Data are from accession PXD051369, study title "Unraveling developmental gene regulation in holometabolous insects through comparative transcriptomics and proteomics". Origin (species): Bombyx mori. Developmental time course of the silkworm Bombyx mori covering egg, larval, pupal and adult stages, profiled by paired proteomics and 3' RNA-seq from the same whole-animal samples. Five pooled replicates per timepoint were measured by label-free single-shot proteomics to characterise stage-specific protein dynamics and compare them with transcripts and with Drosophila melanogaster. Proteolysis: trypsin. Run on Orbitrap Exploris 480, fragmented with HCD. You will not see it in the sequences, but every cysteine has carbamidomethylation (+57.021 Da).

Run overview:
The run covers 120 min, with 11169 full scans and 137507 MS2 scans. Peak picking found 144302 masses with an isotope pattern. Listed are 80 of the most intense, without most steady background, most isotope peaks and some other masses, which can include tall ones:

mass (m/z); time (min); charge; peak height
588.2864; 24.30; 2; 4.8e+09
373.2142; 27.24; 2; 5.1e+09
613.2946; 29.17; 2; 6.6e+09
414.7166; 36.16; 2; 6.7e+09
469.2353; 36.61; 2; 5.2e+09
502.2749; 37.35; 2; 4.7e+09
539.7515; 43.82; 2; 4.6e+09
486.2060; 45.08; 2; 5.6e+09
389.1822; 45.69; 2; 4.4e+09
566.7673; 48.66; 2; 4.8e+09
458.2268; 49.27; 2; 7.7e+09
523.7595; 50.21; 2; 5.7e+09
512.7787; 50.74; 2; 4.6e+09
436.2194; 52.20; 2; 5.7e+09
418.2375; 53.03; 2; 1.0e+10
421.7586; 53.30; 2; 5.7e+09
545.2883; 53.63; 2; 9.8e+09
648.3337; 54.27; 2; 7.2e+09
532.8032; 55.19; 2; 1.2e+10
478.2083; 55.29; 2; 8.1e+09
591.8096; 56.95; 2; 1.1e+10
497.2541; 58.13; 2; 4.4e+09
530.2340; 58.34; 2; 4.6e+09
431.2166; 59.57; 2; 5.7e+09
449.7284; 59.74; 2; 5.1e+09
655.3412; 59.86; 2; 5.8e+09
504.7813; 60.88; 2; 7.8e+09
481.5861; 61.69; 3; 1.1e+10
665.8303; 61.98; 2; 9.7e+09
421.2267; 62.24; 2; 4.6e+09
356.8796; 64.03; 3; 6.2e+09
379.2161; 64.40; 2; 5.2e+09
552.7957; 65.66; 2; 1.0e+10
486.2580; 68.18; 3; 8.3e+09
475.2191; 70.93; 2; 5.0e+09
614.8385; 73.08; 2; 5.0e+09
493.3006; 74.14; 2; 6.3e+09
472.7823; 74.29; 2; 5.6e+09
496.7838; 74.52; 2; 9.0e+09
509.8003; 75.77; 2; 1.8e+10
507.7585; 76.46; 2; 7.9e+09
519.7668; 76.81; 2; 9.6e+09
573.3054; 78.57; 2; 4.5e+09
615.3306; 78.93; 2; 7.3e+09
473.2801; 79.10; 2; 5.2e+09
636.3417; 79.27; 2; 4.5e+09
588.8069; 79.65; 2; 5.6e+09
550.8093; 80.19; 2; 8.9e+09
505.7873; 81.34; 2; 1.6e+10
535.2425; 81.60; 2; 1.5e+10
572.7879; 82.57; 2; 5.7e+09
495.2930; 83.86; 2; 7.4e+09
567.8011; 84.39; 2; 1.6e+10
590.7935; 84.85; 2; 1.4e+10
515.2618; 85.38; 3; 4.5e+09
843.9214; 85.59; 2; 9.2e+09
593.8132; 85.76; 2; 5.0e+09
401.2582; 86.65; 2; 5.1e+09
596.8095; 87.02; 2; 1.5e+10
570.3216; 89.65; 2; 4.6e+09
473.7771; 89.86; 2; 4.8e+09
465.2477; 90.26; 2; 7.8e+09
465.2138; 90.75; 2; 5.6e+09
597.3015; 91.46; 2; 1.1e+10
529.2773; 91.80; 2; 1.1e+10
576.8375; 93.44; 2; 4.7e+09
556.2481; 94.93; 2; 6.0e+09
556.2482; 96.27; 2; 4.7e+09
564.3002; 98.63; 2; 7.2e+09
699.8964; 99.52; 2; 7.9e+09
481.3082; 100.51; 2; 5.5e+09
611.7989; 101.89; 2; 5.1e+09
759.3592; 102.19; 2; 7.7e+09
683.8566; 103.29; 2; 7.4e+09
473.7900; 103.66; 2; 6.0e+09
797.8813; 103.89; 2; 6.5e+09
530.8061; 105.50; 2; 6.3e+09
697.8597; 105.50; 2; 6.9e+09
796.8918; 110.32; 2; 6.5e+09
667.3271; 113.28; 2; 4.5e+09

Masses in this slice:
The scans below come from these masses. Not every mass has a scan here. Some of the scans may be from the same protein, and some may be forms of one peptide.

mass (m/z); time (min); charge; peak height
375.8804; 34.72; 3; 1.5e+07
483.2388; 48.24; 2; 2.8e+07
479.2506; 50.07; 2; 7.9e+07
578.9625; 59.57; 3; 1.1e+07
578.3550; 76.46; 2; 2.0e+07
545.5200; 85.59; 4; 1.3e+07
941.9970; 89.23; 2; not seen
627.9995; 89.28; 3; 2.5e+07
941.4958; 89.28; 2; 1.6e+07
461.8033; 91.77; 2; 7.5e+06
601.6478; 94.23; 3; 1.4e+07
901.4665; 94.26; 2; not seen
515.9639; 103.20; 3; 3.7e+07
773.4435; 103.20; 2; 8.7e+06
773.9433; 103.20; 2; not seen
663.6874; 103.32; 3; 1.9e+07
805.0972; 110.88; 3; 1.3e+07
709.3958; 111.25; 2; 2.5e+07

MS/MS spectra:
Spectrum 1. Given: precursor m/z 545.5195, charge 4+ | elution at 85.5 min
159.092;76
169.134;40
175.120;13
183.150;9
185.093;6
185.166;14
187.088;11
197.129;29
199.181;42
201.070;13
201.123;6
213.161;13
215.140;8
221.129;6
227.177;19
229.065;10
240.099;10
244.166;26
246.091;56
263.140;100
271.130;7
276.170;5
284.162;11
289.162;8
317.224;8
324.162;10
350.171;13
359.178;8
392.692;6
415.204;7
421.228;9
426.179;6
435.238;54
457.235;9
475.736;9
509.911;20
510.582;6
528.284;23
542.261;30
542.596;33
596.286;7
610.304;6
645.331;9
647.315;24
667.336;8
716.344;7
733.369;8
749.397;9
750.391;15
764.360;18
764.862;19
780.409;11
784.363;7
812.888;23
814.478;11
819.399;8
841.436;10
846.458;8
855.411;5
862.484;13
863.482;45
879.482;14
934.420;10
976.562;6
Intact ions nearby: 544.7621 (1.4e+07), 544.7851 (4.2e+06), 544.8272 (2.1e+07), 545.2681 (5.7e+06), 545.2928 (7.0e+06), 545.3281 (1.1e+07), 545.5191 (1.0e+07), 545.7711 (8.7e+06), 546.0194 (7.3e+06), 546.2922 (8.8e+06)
Assigned peaks:
175.12	y1
229.07	b2-NH3
246.09	b2
324.16	y5++
359.18	b3
392.69	y6++
435.24	y3
509.91	y13+++
542.26	y14+++
542.60	y14+++ iso1
645.33	y17+++
647.32	y5
749.40	b7
764.36	y13++
764.86	y13++ iso1
812.89	y14++
855.41	y7
Leading candidate: MNLPVPPGFYHAAHPDPYR
Estimated confidence: 99%

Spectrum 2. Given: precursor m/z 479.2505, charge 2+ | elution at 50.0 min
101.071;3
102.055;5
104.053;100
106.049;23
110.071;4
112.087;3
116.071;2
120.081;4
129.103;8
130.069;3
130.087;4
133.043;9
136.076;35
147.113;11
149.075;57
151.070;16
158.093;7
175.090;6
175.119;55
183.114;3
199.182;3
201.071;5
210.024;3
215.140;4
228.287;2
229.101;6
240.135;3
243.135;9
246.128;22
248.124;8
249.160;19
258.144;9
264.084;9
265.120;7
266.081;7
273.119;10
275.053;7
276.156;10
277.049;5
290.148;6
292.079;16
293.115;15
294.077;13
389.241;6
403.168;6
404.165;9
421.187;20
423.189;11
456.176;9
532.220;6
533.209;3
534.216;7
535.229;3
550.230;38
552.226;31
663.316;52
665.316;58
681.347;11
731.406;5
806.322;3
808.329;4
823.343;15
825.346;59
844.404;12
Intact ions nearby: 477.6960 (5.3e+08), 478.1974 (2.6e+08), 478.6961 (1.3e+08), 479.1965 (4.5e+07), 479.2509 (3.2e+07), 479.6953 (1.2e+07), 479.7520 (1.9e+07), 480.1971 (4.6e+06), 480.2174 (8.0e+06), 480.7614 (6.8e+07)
Assigned peaks:
102.06	imm. E
129.10	y1-H2O
130.09	y1-NH3
136.08	imm. Y
147.11	y1
249.16	a2
258.14	y2-H2O
276.16	y2
389.24	y3
681.35	y5
844.40	y6
Leading candidate: IYEYIEK
Estimated confidence: 90%
Probably co-isolated: MCIEMDR [z=2] - y1 175.12, y2 290.15, b2 292.08, y3 421.19, y4 550.23, y5 663.32, y6 823.34

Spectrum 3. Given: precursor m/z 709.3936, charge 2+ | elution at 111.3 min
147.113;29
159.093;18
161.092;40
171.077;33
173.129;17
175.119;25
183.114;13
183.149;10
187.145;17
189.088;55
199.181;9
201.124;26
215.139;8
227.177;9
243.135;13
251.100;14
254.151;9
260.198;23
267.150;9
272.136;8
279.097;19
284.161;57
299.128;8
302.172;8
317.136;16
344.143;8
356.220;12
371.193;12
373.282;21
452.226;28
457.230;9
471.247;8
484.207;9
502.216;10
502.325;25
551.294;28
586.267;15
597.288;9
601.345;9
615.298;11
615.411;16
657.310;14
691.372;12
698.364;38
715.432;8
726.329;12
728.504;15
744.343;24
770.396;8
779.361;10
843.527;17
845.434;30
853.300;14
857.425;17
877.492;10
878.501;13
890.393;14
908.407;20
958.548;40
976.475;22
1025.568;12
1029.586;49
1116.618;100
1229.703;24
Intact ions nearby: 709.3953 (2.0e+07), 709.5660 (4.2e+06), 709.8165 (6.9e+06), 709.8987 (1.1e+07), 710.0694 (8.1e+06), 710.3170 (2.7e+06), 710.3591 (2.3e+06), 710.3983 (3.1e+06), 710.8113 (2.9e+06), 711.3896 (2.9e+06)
Assigned peaks:
147.11	y1
161.09	a2
171.08	b2-H2O
173.13	internal LS-CO
183.11	internal LS-H2O
187.15	internal TL-CO
189.09	b2
199.18	internal LL-CO
201.12	internal LS
215.14	internal TL
227.18	internal LL
243.14	internal LE
260.20	y2
284.16	b3-H2O
302.17	b3
356.22	internal LLE
371.19	b4-H2O
373.28	y3
457.23	internal DDLL
471.25	internal DLLE
502.33	y4
615.41	y5
843.53	y7
958.55	y8
1029.59	y9
1116.62	y10
1229.70	y11
Leading candidate: STLSADDLLEIIK
Estimated confidence: 99%

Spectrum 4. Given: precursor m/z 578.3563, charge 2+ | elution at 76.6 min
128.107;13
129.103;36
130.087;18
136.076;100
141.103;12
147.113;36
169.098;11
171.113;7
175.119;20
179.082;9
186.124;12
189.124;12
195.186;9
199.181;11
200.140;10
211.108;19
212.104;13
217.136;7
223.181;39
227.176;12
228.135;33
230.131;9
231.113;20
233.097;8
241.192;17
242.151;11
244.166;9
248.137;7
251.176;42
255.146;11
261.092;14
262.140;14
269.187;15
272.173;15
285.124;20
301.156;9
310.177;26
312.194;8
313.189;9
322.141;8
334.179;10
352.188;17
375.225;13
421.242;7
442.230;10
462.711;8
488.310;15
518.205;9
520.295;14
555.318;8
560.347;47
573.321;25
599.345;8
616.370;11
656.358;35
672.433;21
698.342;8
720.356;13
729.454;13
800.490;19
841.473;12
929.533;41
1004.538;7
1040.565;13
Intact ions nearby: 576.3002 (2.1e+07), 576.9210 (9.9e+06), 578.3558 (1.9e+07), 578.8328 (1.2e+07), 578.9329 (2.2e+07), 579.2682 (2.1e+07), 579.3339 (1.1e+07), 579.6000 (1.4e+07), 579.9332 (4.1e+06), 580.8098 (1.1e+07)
Assigned peaks: no ion series assigned
Leading candidate: no confident match
A peptide near this m/z would explain some peaks: VQEALQLLDK [z=2] - y1 147.11, b2 228.14, y2 262.14, y3 375.23, y4 488.31, y5 616.37, y6 729.45, y7 800.49, y8 929.53

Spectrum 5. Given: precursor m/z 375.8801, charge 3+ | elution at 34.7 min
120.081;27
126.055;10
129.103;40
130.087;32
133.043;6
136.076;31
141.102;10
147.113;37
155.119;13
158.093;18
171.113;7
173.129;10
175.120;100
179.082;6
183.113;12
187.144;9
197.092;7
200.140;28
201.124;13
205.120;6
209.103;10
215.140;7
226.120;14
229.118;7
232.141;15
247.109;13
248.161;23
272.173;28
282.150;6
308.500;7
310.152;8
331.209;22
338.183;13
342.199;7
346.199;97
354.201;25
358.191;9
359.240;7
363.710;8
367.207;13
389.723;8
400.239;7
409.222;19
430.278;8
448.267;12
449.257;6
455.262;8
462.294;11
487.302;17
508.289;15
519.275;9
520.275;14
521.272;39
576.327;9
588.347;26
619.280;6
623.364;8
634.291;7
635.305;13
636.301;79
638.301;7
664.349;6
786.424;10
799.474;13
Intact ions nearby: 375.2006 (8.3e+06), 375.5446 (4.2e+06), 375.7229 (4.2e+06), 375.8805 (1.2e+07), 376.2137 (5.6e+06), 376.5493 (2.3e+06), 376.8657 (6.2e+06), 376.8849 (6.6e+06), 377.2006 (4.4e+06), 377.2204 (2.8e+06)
Assigned peaks:
129.10	y1-H2O
130.09	y1-NH3
147.11	y1
171.11	a2
248.16	y2
342.20	y9+++
400.24	y7++
455.26	y8-H2O++
462.29	y4
664.35	b6
799.47	y7
Leading candidate: TPQHSLTITK
Estimated confidence: 90%

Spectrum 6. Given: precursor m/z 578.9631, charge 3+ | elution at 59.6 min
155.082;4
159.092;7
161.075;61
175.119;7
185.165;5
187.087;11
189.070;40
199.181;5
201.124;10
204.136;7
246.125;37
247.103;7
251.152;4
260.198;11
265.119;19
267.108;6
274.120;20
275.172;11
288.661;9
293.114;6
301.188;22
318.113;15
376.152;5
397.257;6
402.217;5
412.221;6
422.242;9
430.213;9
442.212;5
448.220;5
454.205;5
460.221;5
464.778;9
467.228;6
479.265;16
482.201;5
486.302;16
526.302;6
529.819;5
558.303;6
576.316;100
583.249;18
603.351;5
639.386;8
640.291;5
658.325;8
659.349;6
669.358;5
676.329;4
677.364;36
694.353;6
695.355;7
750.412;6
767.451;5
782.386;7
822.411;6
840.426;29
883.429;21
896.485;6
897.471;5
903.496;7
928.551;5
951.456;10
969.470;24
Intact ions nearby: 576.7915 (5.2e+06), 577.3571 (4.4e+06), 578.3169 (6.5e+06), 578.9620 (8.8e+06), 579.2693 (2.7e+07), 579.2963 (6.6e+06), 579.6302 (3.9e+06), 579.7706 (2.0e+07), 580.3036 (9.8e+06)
Assigned peaks:
260.20	y2
265.12	a2
293.11	b2
397.26	y3
460.22	b4-H2O
526.30	y4
639.39	y5
658.33	b6-H2O
676.33	b6
750.41	y6-NH3
767.45	y6
896.49	y7
Leading candidate: EYKGPTYEQLEHLK
Estimated confidence: 90%
Probably co-isolated: GMEYTPGFGAK [z=2] - b2 189.07, y3 275.17, b3 318.11, y4 422.24, y5 479.27, y6 576.32, y7 677.36, y8 840.43, y9 969.47

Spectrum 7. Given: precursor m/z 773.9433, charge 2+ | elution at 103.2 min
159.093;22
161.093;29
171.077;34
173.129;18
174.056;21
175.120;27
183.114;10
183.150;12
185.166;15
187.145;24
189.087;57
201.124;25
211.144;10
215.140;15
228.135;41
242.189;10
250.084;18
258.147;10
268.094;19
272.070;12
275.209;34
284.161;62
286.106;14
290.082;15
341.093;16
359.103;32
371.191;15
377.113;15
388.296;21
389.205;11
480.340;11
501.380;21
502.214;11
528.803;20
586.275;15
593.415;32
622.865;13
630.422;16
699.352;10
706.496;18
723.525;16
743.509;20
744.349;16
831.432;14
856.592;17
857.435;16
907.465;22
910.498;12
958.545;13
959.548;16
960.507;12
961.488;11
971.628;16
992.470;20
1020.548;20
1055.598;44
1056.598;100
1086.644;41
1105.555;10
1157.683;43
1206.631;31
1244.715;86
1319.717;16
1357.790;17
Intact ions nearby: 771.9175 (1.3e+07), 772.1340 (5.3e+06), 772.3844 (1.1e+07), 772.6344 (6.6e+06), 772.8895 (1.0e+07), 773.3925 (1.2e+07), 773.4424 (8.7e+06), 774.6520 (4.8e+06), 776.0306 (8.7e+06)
Assigned peaks:
161.09	a2
171.08	b2-H2O
189.09	b2
275.21	y2
284.16	b3-H2O
371.19	b4-H2O
388.30	y3
389.21	b4
501.38	y4
622.87	y11++
630.42	y5
743.51	y6
856.59	y7
971.63	y8
1086.64	y9
1157.68	y10
1244.72	y11
1357.79	y12
Leading candidate: STLSADDLLEIIKK as its M+1 isotope
Estimated confidence: 99%

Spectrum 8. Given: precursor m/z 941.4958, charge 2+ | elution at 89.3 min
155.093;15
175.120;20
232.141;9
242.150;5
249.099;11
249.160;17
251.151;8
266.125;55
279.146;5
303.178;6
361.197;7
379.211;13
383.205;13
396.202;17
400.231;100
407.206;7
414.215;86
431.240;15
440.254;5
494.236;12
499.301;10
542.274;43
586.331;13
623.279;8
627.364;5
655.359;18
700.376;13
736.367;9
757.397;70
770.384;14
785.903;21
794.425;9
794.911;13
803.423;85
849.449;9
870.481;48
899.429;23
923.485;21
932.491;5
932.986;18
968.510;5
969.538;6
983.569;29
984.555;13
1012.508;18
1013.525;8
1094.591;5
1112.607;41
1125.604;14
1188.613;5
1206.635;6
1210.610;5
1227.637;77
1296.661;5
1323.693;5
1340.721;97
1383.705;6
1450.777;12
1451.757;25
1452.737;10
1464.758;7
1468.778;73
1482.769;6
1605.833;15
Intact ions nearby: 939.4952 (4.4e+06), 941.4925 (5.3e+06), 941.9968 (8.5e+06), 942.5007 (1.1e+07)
Assigned peaks:
175.12	y1
232.14	y2
242.15	internal QL
249.16	a2
251.15	internal IH
266.13	internal HQ
303.18	y3
379.21	internal IHQ
383.21	y4-NH3
396.20	b3-H2O
400.23	y4
414.22	b3
494.24	internal HQLD
499.30	y5
542.27	b4
586.33	y6
627.36	a5
655.36	b5
700.38	y7
757.40	y8
770.38	b6
794.43	y15-H2O++
794.91	y15-NH3++
803.42	y15++
870.48	y9
899.43	b7
932.49	prec-H2O++
932.99	prec-NH3++
983.57	y10
1012.51	b8
1094.59	y11-H2O
1112.61	y11
1125.60	b9
1210.61	y12-NH3
1227.64	y12
1296.66	b11
1323.69	y13-NH3
1340.72	y13
1383.71	b12
1450.78	y14-H2O
1451.76	y14-NH3
1464.76	b13-H2O
1468.78	y14
1482.77	b13
1605.83	y15
Leading candidate: YIHQLDELLGNSVPAGR
Estimated confidence: 99%

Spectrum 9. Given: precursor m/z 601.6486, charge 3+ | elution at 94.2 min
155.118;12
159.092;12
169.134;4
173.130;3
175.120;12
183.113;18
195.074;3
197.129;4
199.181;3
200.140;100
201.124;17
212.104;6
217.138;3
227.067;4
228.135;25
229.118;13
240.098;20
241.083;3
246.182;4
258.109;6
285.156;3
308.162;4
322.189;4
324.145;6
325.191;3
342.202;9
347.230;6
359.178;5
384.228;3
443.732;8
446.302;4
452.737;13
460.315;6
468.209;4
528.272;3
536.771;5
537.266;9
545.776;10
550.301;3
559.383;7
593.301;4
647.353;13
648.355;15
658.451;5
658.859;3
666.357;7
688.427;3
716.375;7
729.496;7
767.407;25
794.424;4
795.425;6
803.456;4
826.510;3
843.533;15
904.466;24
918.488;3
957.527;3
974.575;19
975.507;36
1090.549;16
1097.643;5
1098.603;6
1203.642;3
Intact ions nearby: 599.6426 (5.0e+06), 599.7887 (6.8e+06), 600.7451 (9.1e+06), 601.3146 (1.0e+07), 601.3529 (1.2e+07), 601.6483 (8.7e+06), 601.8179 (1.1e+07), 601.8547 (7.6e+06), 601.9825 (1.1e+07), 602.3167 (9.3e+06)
Assigned peaks:
159.09	imm. W
175.12	y1
240.10	b2-H2O
241.08	b2-NH3
258.11	b2
342.20	internal IDL
443.73	y7-H2O++
452.74	y7++
468.21	b4-H2O
536.77	y8-H2O++
537.27	y8-NH3++
545.78	y8++
658.86	y10++
666.36	y5
716.38	y11++
767.41	y6
904.47	y7
1090.55	y8
Leading candidate: EQIDLIWHTTNLYR as its M+1 isotope
Estimated confidence: 99%

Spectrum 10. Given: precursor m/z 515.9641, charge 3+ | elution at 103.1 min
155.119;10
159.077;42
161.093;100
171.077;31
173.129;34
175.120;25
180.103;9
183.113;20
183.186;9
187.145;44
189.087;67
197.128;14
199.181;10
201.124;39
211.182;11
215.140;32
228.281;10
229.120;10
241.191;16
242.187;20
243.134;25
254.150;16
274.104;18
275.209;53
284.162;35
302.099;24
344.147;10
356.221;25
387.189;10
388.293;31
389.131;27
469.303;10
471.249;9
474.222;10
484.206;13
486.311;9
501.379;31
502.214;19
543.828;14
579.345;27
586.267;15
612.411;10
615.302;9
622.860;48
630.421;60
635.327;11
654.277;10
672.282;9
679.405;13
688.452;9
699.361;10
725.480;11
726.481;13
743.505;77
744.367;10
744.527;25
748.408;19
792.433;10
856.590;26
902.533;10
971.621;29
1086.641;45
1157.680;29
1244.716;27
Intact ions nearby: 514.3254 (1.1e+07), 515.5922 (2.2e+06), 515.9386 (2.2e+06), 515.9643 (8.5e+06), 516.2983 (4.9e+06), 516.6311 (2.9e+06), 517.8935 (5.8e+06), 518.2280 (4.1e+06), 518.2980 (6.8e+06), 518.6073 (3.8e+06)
Compared with scan 3, the neutral mass is about 128.10 Da heavier. Recurring here: scan 3's b2. Shifted by that mass: that scan's y1 to 275.21 (y2 here), y2 to 388.29 (y3 here), y3 to 501.38 (y4 here), y4 to 630.42 (y5 here), y5 to 743.51 (y6 here).
Assigned peaks:
159.08	internal SA
161.09	a2
171.08	b2-H2O
173.13	internal LS-CO
183.11	internal LS-H2O
187.15	internal TL-CO
189.09	b2
197.13	internal TL-H2O
201.12	internal LS
215.14	internal TL
229.12	internal DL
242.19	internal IK
243.13	internal LE
274.10	internal SAD
275.21	y2
284.16	b3-H2O
302.10	internal ADD
344.15	internal DDL
356.22	internal LLE
387.19	internal LSAD
388.29	y3
389.13	internal SADD
469.30	internal LLEI
471.25	internal DLLE
486.31	y8++
501.38	y4
543.83	y9++
579.35	y10++
612.41	y5-H2O
622.86	y11++
630.42	y5
672.28	b7-H2O
679.41	y12++
726.48	y6-NH3
743.51	y6
856.59	y7
971.62	y8
1086.64	y9
1157.68	y10
1244.72	y11
Leading candidate: STLSADDLLEIIKK
Estimated confidence: 99%

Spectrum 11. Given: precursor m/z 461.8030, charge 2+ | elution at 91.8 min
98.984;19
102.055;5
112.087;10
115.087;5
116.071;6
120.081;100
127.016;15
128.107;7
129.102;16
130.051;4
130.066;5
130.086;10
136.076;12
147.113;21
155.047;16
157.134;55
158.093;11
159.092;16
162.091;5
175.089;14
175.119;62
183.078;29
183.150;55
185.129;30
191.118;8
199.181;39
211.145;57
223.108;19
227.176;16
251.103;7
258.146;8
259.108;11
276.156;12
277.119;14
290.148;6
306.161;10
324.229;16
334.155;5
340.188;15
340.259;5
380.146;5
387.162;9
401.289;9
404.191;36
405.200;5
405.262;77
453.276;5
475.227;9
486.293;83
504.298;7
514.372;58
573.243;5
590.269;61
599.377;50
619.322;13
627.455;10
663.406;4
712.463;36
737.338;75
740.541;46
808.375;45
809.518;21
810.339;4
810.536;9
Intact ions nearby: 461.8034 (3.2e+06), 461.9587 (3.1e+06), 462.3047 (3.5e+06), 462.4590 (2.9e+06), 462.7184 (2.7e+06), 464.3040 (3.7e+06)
Assigned peaks:
102.06	imm. E
129.10	y1-H2O
130.09	y1-NH3
147.11	y1
183.15	a2
211.15	b2
258.15	y2-H2O
276.16	y2
324.23	b3
340.19	internal PLE
405.26	y7++
486.29	y4
599.38	y5
663.41	internal PLLPLE
712.46	y6
809.52	y7
Leading candidate: IPLLPLEK
Estimated confidence: 99%

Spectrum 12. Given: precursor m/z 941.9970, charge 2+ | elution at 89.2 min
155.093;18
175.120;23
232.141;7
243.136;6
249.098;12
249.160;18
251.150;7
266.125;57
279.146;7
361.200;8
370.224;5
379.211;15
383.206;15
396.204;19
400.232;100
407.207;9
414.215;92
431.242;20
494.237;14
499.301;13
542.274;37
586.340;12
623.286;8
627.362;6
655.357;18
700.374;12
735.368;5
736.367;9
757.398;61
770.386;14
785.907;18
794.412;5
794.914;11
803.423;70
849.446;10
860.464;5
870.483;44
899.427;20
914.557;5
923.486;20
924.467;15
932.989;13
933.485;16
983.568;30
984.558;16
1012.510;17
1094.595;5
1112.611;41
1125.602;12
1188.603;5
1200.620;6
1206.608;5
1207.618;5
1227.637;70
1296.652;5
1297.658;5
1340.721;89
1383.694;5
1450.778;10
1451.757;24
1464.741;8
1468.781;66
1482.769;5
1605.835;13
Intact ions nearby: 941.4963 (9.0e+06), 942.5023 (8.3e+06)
Assigned peaks:
175.12	y1
232.14	y2
243.14	internal EL
249.16	a2
251.15	internal IH
266.13	internal HQ
379.21	internal IHQ
383.21	y4-NH3
396.20	b3-H2O
400.23	y4
414.22	b3
494.24	internal HQLD
499.30	y5
542.27	b4
627.36	a5
655.36	b5
700.37	y7
757.40	y8
770.39	b6
794.41	y15-H2O++
794.91	y15-NH3++
803.42	y15++
870.48	y9
899.43	b7
932.99	prec-NH3++
933.49	prec-NH3++ iso1
983.57	y10
1012.51	b8
1094.60	y11-H2O
1112.61	y11
1125.60	b9
1227.64	y12
1296.65	b11
1297.66	b11 iso1
1340.72	y13
1383.69	b12
1450.78	y14-H2O
1451.76	y14-NH3
1464.74	b13-H2O
1468.78	y14
1482.77	b13
1605.84	y15
Leading candidate: YIHQLDELLGNSVPAGR as its M+1 isotope
Estimated confidence: 99%

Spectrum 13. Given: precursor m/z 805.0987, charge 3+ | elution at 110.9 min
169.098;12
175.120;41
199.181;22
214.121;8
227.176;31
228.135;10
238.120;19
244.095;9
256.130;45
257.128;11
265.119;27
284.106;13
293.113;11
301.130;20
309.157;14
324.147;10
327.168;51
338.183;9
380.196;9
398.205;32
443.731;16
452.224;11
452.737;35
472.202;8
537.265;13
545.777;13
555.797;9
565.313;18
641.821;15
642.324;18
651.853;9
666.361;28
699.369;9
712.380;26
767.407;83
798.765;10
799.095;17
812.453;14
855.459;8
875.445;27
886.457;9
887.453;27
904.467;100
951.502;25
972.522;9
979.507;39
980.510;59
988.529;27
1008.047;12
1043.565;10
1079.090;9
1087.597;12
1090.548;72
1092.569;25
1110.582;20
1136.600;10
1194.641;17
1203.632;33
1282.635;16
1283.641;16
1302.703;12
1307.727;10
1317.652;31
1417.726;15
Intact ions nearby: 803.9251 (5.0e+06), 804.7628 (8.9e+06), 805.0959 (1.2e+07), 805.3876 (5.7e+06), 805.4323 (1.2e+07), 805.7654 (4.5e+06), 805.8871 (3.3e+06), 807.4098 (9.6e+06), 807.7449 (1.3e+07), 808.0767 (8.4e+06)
Assigned peaks:
175.12	y1
228.14	b2
257.13	internal NAA
338.18	y2
443.73	y7-H2O++
452.74	y7++
537.27	y8-NH3++
545.78	y8++
565.31	y4
666.36	y5
767.41	y6
799.10	prec-H2O+++
886.46	y7-H2O
904.47	y7
1090.55	y8
1203.63	y9
Leading candidate: LNAALKEQ[Deamidated]IDLIWHTTNLYR
Estimated confidence: 45%
Alternatives: LN[Deamidated]AALKEQIDLIWHTTNLYR (prob. 30%); LNAALKEQIDLIWHTTNLYR as its M+1 isotope (prob. 10%)

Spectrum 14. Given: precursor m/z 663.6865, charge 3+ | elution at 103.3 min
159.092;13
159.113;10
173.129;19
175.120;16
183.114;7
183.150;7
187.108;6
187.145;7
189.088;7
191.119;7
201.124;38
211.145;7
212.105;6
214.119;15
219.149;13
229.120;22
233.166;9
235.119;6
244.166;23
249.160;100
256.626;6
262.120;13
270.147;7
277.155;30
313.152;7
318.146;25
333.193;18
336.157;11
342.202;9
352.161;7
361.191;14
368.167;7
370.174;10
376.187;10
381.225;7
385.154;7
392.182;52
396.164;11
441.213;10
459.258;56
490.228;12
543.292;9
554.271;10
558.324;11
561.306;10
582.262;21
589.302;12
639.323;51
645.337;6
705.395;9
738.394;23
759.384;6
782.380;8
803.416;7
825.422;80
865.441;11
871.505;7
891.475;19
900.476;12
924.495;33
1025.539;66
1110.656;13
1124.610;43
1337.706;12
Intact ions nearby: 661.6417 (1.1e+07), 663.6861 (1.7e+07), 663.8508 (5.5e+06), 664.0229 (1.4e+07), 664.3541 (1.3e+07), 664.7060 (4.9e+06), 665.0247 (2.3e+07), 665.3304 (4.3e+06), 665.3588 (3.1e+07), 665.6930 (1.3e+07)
Assigned peaks:
159.11	internal VS-CO
173.13	internal VT-CO
183.11	internal VT-H2O
187.11	internal VS
191.12	y3++
201.12	internal VT
214.12	internal GGV
229.12	internal LD
235.12	internal HP
244.17	y2
249.16	a2
262.12	internal FGG
277.16	b2
342.20	internal LDL
361.19	y7-NH3++
376.19	internal DLF
381.23	y3
392.18	b3
396.16	internal GNSH
639.32	y6
738.39	y7
825.42	y8
865.44	b8
924.50	y9
1025.54	y10
1124.61	y11
1337.71	y14
Leading candidate: YLDLFGGVVTVSVGNSHPK
Estimated confidence: 99%

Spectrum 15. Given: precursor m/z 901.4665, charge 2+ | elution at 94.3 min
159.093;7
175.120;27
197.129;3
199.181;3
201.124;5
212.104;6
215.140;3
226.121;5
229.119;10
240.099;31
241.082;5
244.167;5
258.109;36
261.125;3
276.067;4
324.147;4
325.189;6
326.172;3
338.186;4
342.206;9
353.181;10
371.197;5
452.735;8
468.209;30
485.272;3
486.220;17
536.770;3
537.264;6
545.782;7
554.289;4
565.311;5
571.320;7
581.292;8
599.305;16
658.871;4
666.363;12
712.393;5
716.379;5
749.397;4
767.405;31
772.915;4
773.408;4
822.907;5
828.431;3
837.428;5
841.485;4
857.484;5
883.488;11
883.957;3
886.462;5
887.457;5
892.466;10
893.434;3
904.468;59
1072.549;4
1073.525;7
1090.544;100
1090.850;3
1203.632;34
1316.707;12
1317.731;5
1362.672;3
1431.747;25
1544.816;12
Assigned peaks:
159.09	imm. W
175.12	y1
201.12	internal ID-CO
229.12	internal ID
240.10	b2-H2O
241.08	b2-NH3
258.11	b2
324.15	internal WH
338.19	y2
342.21	internal IDL
353.18	b3-H2O
371.20	b3
452.74	y7++
468.21	b4-H2O
486.22	b4
536.77	y8-H2O++
537.26	y8-NH3++
545.78	y8++
565.31	y4
581.29	b5-H2O
599.31	b5
658.87	y10++
666.36	y5
712.39	b6
716.38	y11++
749.40	y6-H2O
767.41	y6
772.92	y12++
828.43	y13-NH3++
886.46	y7-H2O
892.47	prec-H2O++
904.47	y7
1072.55	y8-H2O
1073.53	y8-NH3
1090.54	y8
1203.63	y9
1316.71	y10
1431.75	y11
1544.82	y12
Leading candidate: EQIDLIWHTTNLYR
Estimated confidence: 99%

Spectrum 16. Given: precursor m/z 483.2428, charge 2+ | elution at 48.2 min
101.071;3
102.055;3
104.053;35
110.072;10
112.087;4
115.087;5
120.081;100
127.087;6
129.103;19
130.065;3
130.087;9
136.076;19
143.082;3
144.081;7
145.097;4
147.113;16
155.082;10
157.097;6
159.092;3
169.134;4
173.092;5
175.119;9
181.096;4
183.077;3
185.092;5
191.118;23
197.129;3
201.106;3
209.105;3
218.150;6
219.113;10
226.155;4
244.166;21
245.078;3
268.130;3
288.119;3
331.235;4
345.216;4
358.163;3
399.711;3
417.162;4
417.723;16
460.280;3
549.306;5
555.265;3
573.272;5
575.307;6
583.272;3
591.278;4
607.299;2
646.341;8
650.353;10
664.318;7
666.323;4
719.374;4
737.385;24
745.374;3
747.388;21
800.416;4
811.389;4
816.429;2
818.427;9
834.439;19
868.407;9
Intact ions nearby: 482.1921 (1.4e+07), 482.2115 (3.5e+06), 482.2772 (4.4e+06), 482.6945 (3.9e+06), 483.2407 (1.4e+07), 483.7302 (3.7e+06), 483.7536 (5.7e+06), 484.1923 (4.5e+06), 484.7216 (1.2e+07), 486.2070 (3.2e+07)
Assigned peaks:
104.05	imm. M
120.08	imm. F
129.10	y1-H2O
130.09	y1-NH3
147.11	y1
157.10	internal PS-CO
185.09	internal PS
201.11	a2
226.16	y2-H2O
244.17	y2
345.22	y3
417.72	y8++
549.31	y5
591.28	internal PSTGFT
650.35	y6
719.37	y7-H2O
737.39	y7
816.43	y8-H2O
834.44	y8
Leading candidate: MPSTGFTPK
Estimated confidence: 99%

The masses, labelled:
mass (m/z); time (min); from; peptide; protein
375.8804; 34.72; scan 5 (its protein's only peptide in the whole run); TPQHSLTITK; Enoyl-CoA delta isomerase 2, mitochondrial (A0A8R2ARG0) (rests on one peptide)
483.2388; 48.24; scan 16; MPSTGFTPK; Alanine--glyoxylate aminotransferase 2, mitochondrial (A0A8R1WNI7)
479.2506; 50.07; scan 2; IYEYIEK; Alanine--glyoxylate aminotransferase 2, mitochondrial (A0A8R1WNI7)
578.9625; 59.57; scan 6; EYKGPTYEQLEHLK; Alanine--glyoxylate aminotransferase 2, mitochondrial (A0A8R1WNI7)
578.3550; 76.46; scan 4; unknown; -
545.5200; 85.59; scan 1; MNLPVPPGFYHAAHPDPYR; Alanine--glyoxylate aminotransferase 2, mitochondrial (A0A8R1WNI7)
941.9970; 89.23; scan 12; YIHQLDELLGNSVPAGR as its M+1 isotope; Alanine--glyoxylate aminotransferase 2, mitochondrial (A0A8R1WNI7)
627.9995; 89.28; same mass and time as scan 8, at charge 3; YIHQLDELLGNSVPAGR; Alanine--glyoxylate aminotransferase 2, mitochondrial (A0A8R1WNI7)
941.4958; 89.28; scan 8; YIHQLDELLGNSVPAGR; Alanine--glyoxylate aminotransferase 2, mitochondrial (A0A8R1WNI7)
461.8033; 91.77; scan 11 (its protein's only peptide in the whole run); IPLLPLEK; Probable ATP-dependent RNA helicase spindle-E (A0A8R2C579) (rests on one peptide)
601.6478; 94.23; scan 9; EQIDLIWHTTNLYR as its M+1 isotope; Alanine--glyoxylate aminotransferase 2, mitochondrial (A0A8R1WNI7)
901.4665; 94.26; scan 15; EQIDLIWHTTNLYR; Alanine--glyoxylate aminotransferase 2, mitochondrial (A0A8R1WNI7)
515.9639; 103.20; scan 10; STLSADDLLEIIKK; Copper transport protein ATOX1 (Q0PVE3)
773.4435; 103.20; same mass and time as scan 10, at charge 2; STLSADDLLEIIKK; Copper transport protein ATOX1 (Q0PVE3)
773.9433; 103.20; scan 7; STLSADDLLEIIKK as its M+1 isotope; Copper transport protein ATOX1 (Q0PVE3)
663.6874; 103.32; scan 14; YLDLFGGVVTVSVGNSHPK; Alanine--glyoxylate aminotransferase 2, mitochondrial (A0A8R1WNI7)
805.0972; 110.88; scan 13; LNAALKEQ[Deamidated]IDLIWHTTNLYR (uncertain); Alanine--glyoxylate aminotransferase 2, mitochondrial (A0A8R1WNI7)
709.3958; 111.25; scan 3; STLSADDLLEIIK; Copper transport protein ATOX1 (Q0PVE3)

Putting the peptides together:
- Scans 1, 2, 6, 8, 9, 12, 13, 14, 15 and 16: 8 peptides of Alanine--glyoxylate aminotransferase 2, mitochondrial (A0A8R1WNI7). These scans cover residues 20-42, 76-114, 118-124, 187-205 and 234-250 of its 479 residues.
- Scans 3, 7 and 10: 2 peptides of Copper transport protein ATOX1 (751091, Q0PVE3). These scans cover residues 48-61 of its 72 residues.